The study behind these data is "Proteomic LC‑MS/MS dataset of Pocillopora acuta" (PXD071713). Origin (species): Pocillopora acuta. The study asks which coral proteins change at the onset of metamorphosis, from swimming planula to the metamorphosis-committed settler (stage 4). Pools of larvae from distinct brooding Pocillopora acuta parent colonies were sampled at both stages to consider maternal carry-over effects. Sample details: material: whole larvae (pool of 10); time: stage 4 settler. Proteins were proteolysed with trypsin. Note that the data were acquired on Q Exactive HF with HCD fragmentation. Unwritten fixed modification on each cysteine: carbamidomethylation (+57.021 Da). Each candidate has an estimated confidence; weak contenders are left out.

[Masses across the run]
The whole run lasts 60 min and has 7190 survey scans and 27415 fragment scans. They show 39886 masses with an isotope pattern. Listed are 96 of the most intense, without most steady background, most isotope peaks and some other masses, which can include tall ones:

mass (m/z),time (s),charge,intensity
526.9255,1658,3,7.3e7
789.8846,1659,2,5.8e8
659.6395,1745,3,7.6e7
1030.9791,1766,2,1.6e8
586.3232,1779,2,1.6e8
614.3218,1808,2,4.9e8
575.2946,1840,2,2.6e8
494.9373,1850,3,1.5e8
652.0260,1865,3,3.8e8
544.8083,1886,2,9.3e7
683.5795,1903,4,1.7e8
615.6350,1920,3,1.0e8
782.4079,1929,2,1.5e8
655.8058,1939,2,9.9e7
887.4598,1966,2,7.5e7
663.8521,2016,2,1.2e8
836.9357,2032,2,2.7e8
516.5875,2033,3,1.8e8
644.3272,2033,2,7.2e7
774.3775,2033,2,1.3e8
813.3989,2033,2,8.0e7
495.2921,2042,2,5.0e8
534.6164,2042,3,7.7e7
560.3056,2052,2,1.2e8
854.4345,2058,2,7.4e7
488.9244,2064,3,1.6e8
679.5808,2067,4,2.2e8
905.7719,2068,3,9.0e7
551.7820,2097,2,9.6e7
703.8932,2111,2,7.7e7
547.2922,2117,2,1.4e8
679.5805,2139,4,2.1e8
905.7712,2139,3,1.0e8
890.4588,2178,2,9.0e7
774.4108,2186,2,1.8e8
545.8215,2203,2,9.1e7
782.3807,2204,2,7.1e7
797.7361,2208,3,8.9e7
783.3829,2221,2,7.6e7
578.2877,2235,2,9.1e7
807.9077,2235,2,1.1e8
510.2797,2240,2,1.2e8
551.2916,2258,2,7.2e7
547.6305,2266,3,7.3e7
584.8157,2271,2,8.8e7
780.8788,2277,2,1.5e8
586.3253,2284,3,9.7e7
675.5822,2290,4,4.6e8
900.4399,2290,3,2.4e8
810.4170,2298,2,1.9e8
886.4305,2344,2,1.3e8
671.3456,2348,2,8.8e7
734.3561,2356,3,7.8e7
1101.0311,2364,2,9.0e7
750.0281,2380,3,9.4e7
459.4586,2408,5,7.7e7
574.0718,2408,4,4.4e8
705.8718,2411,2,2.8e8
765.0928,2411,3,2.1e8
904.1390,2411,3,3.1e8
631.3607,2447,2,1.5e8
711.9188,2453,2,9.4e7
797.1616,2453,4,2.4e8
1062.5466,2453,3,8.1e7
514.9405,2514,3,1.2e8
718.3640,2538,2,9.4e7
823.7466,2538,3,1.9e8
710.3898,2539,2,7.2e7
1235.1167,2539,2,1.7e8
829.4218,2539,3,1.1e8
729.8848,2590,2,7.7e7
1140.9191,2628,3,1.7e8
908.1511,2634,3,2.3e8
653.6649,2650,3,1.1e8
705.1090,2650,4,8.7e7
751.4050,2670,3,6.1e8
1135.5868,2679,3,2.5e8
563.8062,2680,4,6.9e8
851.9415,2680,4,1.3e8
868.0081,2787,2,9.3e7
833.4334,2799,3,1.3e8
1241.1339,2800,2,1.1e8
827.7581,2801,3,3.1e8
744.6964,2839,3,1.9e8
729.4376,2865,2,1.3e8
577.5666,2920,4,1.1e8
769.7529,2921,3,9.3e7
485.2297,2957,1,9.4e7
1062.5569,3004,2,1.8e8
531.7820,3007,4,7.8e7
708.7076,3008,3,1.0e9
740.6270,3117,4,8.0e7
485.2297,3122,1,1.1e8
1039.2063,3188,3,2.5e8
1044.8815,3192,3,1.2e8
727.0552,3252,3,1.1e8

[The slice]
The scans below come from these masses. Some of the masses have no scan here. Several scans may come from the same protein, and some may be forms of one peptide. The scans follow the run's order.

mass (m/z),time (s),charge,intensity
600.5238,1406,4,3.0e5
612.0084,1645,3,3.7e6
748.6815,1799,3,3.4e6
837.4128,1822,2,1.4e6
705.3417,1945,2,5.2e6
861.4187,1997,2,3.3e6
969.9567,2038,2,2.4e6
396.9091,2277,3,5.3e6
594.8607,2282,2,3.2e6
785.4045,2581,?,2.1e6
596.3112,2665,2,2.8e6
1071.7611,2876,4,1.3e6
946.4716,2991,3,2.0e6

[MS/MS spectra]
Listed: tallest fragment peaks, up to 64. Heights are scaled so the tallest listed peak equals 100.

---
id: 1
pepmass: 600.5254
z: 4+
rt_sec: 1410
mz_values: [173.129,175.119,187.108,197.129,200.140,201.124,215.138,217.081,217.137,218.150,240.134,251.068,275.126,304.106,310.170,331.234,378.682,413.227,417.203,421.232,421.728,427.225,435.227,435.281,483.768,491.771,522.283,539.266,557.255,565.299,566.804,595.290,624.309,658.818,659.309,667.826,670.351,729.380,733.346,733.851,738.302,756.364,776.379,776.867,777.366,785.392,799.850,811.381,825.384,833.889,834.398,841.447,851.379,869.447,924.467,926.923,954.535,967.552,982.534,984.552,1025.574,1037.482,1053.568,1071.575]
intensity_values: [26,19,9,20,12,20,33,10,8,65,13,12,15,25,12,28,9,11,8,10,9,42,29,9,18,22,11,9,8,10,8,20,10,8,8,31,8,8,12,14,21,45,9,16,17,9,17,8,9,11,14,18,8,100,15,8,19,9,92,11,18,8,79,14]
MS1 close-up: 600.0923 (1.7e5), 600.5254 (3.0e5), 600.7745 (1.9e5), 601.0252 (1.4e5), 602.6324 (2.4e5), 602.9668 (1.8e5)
Likeliest peptide: ELSSEWNSMSDDDKEQLKEK selected as M+1
Confidence: 90%
Protein: HMG box domain-containing protein (pdam_00013114, A0A3M6TWC6, Pocillopora damicornis)
Annotated peaks:
m/z 215.138: a2
m/z 417.203: b4
m/z 566.804: y9 2+
m/z 624.309: y10 2+
m/z 658.818: y11-H2O 2+
m/z 659.309: y11-NH3 2+
m/z 667.826: y11 2+
m/z 733.346: y12 2+
m/z 733.851: y12 2+ iso1
m/z 776.867: y13 2+
m/z 777.366: y13 2+ iso1
m/z 825.384: y14-NH3 2+
m/z 833.889: y14 2+
m/z 834.398: y14 2+ iso1
m/z 926.923: y15 2+

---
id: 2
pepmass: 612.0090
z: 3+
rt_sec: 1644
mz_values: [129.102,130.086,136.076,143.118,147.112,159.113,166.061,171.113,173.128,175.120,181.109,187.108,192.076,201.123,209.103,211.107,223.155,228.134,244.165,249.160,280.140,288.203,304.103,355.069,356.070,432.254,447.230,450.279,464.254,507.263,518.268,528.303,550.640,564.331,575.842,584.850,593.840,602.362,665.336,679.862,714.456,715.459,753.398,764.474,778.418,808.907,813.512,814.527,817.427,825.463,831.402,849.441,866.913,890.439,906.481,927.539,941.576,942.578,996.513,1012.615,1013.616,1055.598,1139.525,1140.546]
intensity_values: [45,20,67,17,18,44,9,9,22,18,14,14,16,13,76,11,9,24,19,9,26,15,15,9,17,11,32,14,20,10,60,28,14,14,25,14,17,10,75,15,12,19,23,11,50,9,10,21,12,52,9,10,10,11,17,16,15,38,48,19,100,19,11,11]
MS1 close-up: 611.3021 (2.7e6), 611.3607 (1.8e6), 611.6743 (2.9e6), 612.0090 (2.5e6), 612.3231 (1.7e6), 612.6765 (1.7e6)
Likeliest peptide: IKRPPTAYQLFASANR selected as M+1
Confidence: 90%
Protein: HMG box domain-containing protein (pdam_00013114, A0A3M6TWC6, Pocillopora damicornis)
Annotated peaks:
m/z 136.076: imm. Y
m/z 175.120: y1
m/z 447.230: y4
m/z 518.268: y5
m/z 528.303: b9 2+
m/z 575.842: b10-H2O 2+
m/z 584.850: b10 2+
m/z 665.336: y6
m/z 764.474: b7
m/z 778.418: y7
m/z 906.481: y8
m/z 927.539: b8
m/z 1055.598: b9

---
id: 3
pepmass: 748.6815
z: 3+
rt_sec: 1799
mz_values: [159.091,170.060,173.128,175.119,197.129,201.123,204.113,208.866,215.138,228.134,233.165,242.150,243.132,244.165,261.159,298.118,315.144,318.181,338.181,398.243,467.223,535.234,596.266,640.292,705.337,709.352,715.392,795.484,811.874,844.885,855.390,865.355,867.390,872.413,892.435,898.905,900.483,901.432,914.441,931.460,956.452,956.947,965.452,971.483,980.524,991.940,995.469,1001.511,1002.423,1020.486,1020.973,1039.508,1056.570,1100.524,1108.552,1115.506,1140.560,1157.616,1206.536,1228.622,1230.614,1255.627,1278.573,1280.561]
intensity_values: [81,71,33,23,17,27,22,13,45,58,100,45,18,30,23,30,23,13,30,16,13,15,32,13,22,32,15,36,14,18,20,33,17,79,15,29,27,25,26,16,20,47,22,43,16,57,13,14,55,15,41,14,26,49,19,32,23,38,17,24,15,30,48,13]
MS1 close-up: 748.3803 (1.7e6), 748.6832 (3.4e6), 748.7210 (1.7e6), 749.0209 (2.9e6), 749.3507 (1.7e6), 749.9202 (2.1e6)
Likeliest peptide: WQQLSDEEKEVYIEEYR
Confidence: 90%
Protein: HMG box domain-containing protein (pdam_00013114, A0A3M6TWC6, Pocillopora damicornis)
Annotated peaks:
m/z 159.091: imm. W
m/z 175.119: y1
m/z 298.118: b2-NH3
m/z 315.144: b2
m/z 338.181: y2
m/z 467.223: y3
m/z 596.266: y4
m/z 709.352: y5
m/z 844.885: y13 2+
m/z 855.390: y6-NH3
m/z 872.413: y6
m/z 901.432: y14 2+
m/z 956.452: y15-H2O 2+
m/z 956.947: y15-NH3 2+
m/z 965.452: y15 2+
m/z 971.483: y7
m/z 1020.486: y16-H2O 2+
m/z 1020.973: y16-NH3 2+
m/z 1100.524: y8
m/z 1228.622: y9
Probable co-eluting peptide: FLGESSGSTVYLHCAVEACR, charge 3, m/z 748.35; its peaks: b2 261.159, b3 318.181, y6 705.337, y8 1002.423, y9 1115.506, y10 1278.573

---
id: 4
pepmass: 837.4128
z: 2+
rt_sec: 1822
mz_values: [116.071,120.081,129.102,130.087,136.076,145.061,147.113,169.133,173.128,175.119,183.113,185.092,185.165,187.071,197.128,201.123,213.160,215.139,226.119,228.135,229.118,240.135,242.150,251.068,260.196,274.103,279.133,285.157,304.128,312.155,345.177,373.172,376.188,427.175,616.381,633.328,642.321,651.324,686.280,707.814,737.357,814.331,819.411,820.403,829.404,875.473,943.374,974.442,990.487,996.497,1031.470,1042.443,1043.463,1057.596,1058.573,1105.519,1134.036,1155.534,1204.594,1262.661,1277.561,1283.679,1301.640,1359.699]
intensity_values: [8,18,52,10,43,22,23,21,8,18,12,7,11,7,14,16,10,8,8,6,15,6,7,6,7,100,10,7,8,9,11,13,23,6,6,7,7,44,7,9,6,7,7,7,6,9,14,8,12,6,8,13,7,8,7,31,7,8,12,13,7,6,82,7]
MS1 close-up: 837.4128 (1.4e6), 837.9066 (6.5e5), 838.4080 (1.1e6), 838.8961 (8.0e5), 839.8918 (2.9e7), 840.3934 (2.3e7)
Likeliest peptide: SGEVPVDDCVQEVIK
Confidence: 90%
Protein: Uncharacterized protein (pdam_00007355, A0A3M6V5K5, Pocillopora damicornis)
Annotated peaks:
m/z 129.102: y1-H2O
m/z 130.087: y1-NH3
m/z 145.061: b2
m/z 147.113: y1
m/z 169.133: internal-VP-CO
m/z 185.165: internal-VI-CO
m/z 187.071: internal-GE
m/z 197.128: internal-VP
m/z 201.123: internal-EV-CO
m/z 213.160: internal-VI
m/z 228.135: internal-VQ
m/z 229.118: internal-EV
m/z 260.196: y2
m/z 274.103: b3
m/z 312.155: internal-PVD
m/z 345.177: a4
m/z 373.172: b4
m/z 642.321: y11-H2O 2+
m/z 651.324: y11 2+
m/z 686.280: internal-PVDDCV
m/z 875.473: y7
m/z 990.487: y8
m/z 1105.519: y9
m/z 1204.594: y10
m/z 1301.640: y11

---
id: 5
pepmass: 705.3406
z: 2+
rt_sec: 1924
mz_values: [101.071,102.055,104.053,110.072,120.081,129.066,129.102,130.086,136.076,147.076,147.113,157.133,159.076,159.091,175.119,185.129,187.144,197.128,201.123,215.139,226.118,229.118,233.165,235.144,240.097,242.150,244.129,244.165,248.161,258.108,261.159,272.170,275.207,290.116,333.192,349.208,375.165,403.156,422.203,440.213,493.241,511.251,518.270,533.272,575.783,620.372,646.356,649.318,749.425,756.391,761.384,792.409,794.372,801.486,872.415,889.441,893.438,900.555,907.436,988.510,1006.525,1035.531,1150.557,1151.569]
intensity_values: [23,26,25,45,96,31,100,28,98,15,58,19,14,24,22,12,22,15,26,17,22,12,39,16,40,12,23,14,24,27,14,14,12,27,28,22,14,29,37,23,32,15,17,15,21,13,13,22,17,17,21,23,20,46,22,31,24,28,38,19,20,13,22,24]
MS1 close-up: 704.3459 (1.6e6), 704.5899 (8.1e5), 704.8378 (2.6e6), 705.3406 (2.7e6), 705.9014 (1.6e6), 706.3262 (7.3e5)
Likeliest peptide: EQYVQDLAEWK selected as M+1
Confidence: 99%
Protein: HMG box domain-containing protein (pdam_00013114, A0A3M6TWC6, Pocillopora damicornis)
Annotated peaks:
m/z 101.071: imm. Q
m/z 102.055: a1
m/z 129.102: y1-H2O
m/z 130.086: y1-NH3
m/z 136.076: imm. Y
m/z 147.113: y1
m/z 159.091: imm. W
m/z 240.097: b2-H2O
m/z 258.108: b2
m/z 333.192: y2
m/z 533.272: y4
m/z 646.356: y5
m/z 761.384: y6
m/z 872.415: y7-NH3
m/z 889.441: y7
m/z 988.510: y8
m/z 1151.569: y9

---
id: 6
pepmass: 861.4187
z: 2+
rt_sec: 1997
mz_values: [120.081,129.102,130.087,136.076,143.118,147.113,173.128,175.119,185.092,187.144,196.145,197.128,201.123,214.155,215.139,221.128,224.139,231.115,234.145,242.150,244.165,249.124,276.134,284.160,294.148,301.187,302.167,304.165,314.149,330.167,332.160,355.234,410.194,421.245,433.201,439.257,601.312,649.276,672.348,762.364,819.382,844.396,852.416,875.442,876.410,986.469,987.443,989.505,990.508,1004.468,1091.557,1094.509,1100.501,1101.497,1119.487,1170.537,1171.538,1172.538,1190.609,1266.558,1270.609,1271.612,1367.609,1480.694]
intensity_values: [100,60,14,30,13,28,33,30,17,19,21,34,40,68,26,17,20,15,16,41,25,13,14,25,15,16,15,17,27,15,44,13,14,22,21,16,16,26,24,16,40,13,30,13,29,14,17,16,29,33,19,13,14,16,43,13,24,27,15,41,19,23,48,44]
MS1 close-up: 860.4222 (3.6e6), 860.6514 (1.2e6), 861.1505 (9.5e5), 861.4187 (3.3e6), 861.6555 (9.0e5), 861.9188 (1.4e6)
Likeliest peptide: QILTFDQNLTDEER
Confidence: 99%
Protein: HMG box domain-containing protein (pdam_00013114, A0A3M6TWC6, Pocillopora damicornis)
Annotated peaks:
m/z 120.081: imm. F
m/z 175.119: y1
m/z 187.144: internal-LT-CO
m/z 197.128: internal-LT-H2O
m/z 214.155: a2
m/z 215.139: internal-LT
m/z 221.128: internal-TF-CO
m/z 224.139: b2-H2O
m/z 231.115: internal-TF-H2O
m/z 242.150: b2
m/z 249.124: internal-TF
m/z 304.165: y2
m/z 330.167: internal-LTD
m/z 355.234: b3
m/z 433.201: y3
m/z 439.257: b4-NH3
m/z 649.276: y5
m/z 762.364: y6
m/z 852.416: prec-H2O 2+
m/z 876.410: y7
m/z 987.443: y8-NH3
m/z 1004.468: y8
m/z 1119.487: y9
m/z 1266.558: y10
m/z 1271.612: b11-H2O
m/z 1367.609: y11
m/z 1480.694: y12

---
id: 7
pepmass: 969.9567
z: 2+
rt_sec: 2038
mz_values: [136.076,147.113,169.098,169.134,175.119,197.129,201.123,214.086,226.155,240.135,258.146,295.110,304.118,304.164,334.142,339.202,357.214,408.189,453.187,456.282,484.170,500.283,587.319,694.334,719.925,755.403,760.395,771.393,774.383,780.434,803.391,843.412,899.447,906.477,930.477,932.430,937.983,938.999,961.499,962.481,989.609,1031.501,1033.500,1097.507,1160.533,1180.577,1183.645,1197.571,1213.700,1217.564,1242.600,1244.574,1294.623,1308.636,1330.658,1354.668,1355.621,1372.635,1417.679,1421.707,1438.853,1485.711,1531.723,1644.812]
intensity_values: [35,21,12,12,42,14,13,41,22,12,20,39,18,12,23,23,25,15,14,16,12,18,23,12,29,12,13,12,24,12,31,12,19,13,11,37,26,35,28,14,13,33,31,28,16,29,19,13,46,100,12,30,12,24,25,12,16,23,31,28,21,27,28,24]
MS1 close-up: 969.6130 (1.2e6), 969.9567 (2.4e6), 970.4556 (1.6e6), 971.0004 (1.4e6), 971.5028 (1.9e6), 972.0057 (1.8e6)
Likeliest peptide: FM[+15.9949]LNSLGEVESESPVER
Confidence: 99%
Protein: HMG box domain-containing protein (pdam_00013114, A0A3M6TWC6, Pocillopora damicornis)
Annotated peaks:
m/z 175.119: y1
m/z 240.135: internal-SLG-H2O
m/z 258.146: internal-SLG
m/z 295.110: b2
m/z 304.164: y2
m/z 408.189: b3
m/z 500.283: y4
m/z 587.319: y5
m/z 803.391: y7
m/z 932.430: y8
m/z 1031.501: y9
m/z 1160.533: y10
m/z 1217.564: y11
m/z 1330.658: y12
m/z 1417.679: y13
m/z 1531.723: y14
m/z 1644.812: y15

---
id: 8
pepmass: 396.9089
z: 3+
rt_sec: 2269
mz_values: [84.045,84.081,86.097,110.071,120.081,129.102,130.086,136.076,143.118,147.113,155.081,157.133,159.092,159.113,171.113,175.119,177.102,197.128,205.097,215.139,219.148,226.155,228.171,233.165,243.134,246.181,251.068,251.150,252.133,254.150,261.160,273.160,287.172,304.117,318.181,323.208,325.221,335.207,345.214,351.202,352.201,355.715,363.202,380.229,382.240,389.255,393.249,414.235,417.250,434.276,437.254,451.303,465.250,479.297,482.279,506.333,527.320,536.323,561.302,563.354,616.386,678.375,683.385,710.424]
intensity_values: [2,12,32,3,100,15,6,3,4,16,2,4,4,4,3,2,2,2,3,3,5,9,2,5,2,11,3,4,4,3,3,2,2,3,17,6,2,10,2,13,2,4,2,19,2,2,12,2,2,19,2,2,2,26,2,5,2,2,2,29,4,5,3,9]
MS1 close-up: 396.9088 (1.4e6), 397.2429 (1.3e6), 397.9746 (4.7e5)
Likeliest peptide: KPPGVFGLFVK
Confidence: 99%
Protein: HMG box domain-containing protein (pdam_00013114, A0A3M6TWC6, Pocillopora damicornis)
Annotated peaks:
m/z 84.081: imm. K-NH3
m/z 86.097: imm. L/I
m/z 120.081: imm. F
m/z 129.102: y1-H2O
m/z 130.086: y1-NH3
m/z 143.118: internal-GL-CO
m/z 147.113: y1
m/z 155.081: internal-PG
m/z 171.113: internal-GL
m/z 177.102: internal-FG-CO
m/z 197.128: y3 2+
m/z 205.097: internal-FG
m/z 226.155: b2
m/z 228.171: y2-H2O
m/z 233.165: internal-LF-CO
m/z 246.181: y2
m/z 252.133: internal-PPG
m/z 254.150: internal-PGV
m/z 261.160: internal-LF
m/z 318.181: internal-FGL
m/z 323.208: b3
m/z 351.202: internal-PPGV
m/z 355.715: y6 2+
m/z 363.202: b4-NH3
m/z 380.229: b4
m/z 393.249: y3
m/z 417.250: internal-VFGL
m/z 451.303: a5
m/z 465.250: internal-FGLF
m/z 479.297: b5
m/z 506.333: y4
m/z 563.354: y5
m/z 683.385: b7
m/z 710.424: y6

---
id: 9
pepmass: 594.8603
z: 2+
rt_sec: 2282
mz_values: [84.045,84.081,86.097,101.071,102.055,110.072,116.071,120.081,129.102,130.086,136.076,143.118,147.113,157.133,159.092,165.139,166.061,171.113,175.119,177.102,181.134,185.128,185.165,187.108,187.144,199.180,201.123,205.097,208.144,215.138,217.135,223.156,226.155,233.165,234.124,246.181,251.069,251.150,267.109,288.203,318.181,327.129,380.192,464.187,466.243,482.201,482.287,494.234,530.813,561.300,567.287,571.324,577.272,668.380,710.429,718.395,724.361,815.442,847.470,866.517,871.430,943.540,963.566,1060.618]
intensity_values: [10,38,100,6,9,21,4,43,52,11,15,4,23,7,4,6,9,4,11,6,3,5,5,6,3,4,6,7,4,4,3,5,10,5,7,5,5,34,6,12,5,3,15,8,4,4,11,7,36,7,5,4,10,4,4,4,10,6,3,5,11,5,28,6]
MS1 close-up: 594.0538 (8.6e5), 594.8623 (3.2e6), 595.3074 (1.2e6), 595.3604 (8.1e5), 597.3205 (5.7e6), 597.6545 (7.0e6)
The same neutral mass as scan 8, in a different charge state and at about the same time. Shared peaks include scan 8's b2, y1, y2 and y6.
Likeliest peptide: KPPGVFGLFVK
Confidence: 99%
Protein: HMG box domain-containing protein (pdam_00013114, A0A3M6TWC6, Pocillopora damicornis)
Annotated peaks:
m/z 84.081: imm. K-NH3
m/z 86.097: imm. L/I
m/z 120.081: imm. F
m/z 129.102: y1-H2O
m/z 130.086: y1-NH3
m/z 147.113: y1
m/z 208.144: b2-H2O
m/z 226.155: b2
m/z 246.181: y2
m/z 318.181: internal-FGL
m/z 482.287: y9 2+
m/z 530.813: y10 2+
m/z 571.324: internal-PGVFGL
m/z 710.429: y6
m/z 866.517: y8
m/z 943.540: b9
m/z 963.566: y9
m/z 1060.618: y10

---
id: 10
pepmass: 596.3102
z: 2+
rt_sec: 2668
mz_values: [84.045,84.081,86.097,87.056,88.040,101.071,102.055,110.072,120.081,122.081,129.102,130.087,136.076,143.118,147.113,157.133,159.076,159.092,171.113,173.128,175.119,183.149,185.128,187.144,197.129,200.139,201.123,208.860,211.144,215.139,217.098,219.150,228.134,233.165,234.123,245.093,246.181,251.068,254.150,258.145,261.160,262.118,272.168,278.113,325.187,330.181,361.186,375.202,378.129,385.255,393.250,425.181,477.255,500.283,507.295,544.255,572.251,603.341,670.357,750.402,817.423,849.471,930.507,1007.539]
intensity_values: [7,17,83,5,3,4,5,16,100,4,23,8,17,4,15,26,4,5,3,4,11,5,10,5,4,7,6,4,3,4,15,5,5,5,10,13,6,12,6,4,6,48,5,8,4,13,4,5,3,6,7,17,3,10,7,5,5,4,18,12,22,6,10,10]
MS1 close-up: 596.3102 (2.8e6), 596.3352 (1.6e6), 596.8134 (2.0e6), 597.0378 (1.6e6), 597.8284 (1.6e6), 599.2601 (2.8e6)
Likeliest peptide: FNIFYNFVK
Confidence: 90%
Protein: Eukaryotic translation initiation factor 5 (pdam_00006488, A0A3M6THQ2, Pocillopora damicornis)
Annotated peaks:
m/z 84.081: imm. K-NH3
m/z 86.097: imm. L/I
m/z 87.056: imm. N
m/z 120.081: imm. F
m/z 129.102: y1-H2O
m/z 130.087: y1-NH3
m/z 136.076: imm. Y
m/z 147.113: y1
m/z 200.139: internal-NI-CO
m/z 228.134: internal-NI
m/z 233.165: internal-IF-CO
m/z 234.123: a2
m/z 245.093: b2-NH3
m/z 246.181: y2
m/z 254.150: y4 2+
m/z 261.160: internal-IF
m/z 262.118: b2
m/z 278.113: internal-YN
m/z 361.186: internal-NFV
m/z 375.202: b3
m/z 393.250: y3
m/z 425.181: internal-FYN
m/z 507.295: y4
m/z 572.251: internal-FYNF
m/z 670.357: y5
m/z 817.423: y6
m/z 930.507: y7

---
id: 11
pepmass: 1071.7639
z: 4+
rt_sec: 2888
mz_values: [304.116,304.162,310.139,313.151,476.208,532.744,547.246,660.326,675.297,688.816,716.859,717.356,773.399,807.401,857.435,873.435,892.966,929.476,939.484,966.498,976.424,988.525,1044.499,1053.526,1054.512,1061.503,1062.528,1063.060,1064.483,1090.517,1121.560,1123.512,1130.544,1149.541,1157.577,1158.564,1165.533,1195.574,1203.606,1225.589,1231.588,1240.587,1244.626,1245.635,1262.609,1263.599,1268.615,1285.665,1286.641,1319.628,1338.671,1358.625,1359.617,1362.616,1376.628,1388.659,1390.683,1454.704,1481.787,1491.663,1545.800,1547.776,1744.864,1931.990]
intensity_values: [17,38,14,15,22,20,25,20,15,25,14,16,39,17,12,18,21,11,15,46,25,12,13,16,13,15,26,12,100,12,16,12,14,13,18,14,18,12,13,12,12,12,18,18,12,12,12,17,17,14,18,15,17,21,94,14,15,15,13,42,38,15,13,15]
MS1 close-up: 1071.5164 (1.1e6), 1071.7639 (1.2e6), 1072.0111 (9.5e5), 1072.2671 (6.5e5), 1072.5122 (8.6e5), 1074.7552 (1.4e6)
Likeliest peptide: IMKPPHGCPLGDLLPAAFPETFCGSVDPNTPCFLAGDER
Confidence: 40%
Annotated peaks:
m/z 304.162: y2
m/z 313.151: internal-PNT
m/z 476.208: y4
m/z 532.744: y9 2+
m/z 547.246: y5
m/z 660.326: y6
m/z 688.816: y12 2+
m/z 807.401: y7
m/z 1062.528: b20-H2O 2+
m/z 1064.483: y9
m/z 1165.533: y10
m/z 1358.625: y12-H2O
m/z 1359.617: y12-NH3
m/z 1376.628: y12
m/z 1388.659: b26-NH3 2+
m/z 1454.704: b27 2+
m/z 1491.663: y13

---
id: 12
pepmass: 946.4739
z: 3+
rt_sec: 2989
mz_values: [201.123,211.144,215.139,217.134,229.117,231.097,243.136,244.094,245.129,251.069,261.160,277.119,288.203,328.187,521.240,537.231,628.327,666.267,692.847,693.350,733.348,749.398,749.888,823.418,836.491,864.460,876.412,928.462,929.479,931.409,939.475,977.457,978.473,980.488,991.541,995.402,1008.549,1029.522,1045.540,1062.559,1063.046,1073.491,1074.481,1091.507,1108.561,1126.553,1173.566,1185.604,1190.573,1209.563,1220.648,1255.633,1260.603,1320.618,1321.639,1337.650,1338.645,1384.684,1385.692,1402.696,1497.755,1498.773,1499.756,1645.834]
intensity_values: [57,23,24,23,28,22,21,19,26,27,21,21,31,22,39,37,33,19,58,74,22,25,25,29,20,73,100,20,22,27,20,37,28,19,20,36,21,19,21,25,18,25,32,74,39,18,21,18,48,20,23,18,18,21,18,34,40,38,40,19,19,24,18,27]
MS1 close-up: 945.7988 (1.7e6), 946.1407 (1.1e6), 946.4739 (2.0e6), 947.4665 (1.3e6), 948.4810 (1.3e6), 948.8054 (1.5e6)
Likeliest peptide: KLHEDAGLPFFEIFVNTPLETCEK selected as M+3
Confidence: 90%
Protein: Uncharacterized protein (pdam_00007355, A0A3M6V5K5, Pocillopora damicornis)
Annotated peaks:
m/z 211.144: internal-LP
m/z 215.139: internal-EI-CO
m/z 217.134: internal-PF-CO
m/z 231.097: internal-ET
m/z 243.136: internal-EI
m/z 244.094: internal-DAG
m/z 245.129: internal-PF
m/z 261.160: internal-IF
m/z 277.119: internal-FE
m/z 521.240: internal-PFFE
m/z 537.231: y4
m/z 628.327: b11 2+
m/z 666.267: y5
m/z 692.847: b12 2+
m/z 693.350: b12 2+ iso1
m/z 749.398: b13 2+
m/z 864.460: b8
m/z 876.412: y7
m/z 928.462: y15-H2O 2+
m/z 929.479: b16 2+
m/z 939.475: prec-H2O 3+
m/z 977.457: y8
m/z 1073.491: y9-H2O
m/z 1074.481: y9-NH3
m/z 1091.507: y9
m/z 1108.561: b10
m/z 1173.566: y10-NH3
m/z 1190.573: y10
m/z 1255.633: b11
m/z 1320.618: y11-NH3
m/z 1337.650: y11
m/z 1338.645: y11 iso1
m/z 1384.684: b12
m/z 1385.692: b12 iso1
m/z 1497.755: b13

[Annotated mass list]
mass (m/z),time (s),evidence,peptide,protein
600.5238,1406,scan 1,ELSSEWNSMSDDDKEQLKEK selected as M+1,HMG box domain-containing protein (A0A3M6TWC6)
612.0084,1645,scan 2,IKRPPTAYQLFASANR selected as M+1,HMG box domain-containing protein (A0A3M6TWC6)
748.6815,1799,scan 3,WQQLSDEEKEVYIEEYR,HMG box domain-containing protein (A0A3M6TWC6)
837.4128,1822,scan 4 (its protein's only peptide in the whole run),SGEVPVDDCVQEVIK,Uncharacterized protein (A0A3M6V5K5) (rests on one peptide)
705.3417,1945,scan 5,EQYVQDLAEWK selected as M+1,HMG box domain-containing protein (A0A3M6TWC6)
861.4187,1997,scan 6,QILTFDQNLTDEER,HMG box domain-containing protein (A0A3M6TWC6)
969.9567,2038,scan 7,FM[+15.9949]LNSLGEVESESPVER,HMG box domain-containing protein (A0A3M6TWC6)
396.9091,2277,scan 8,KPPGVFGLFVK,HMG box domain-containing protein (A0A3M6TWC6)
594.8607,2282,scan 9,KPPGVFGLFVK,HMG box domain-containing protein (A0A3M6TWC6)
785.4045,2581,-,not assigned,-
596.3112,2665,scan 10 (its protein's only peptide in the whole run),FNIFYNFVK,Eukaryotic translation initiation factor 5 (A0A3M6THQ2) (rests on one peptide)
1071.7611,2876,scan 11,IMKPPHGCPLGDLLPAAFPETFCGSVDPNTPCFLAGDER (only a guess),-
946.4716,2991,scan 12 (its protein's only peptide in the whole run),KLHEDAGLPFFEIFVNTPLETCEK selected as M+3,Uncharacterized protein (A0A3M6V5K5) (rests on one peptide)

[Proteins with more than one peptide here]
- Scans 1, 2, 3, 5, 6, 7, 8 and 9: 7 peptides of HMG box domain-containing protein (pdam_00013114, A0A3M6TWC6, Pocillopora damicornis). These scans cover residues 56-71, 126-136, 158-177, 188-201, 238-254, 262-278 and 282-292 of its 299 residues.
- Scans 4 and 12: 2 peptides of Uncharacterized protein (pdam_00007355, A0A3M6V5K5, Pocillopora damicornis). These scans cover residues 138-161 and 198-212 of its 620 residues.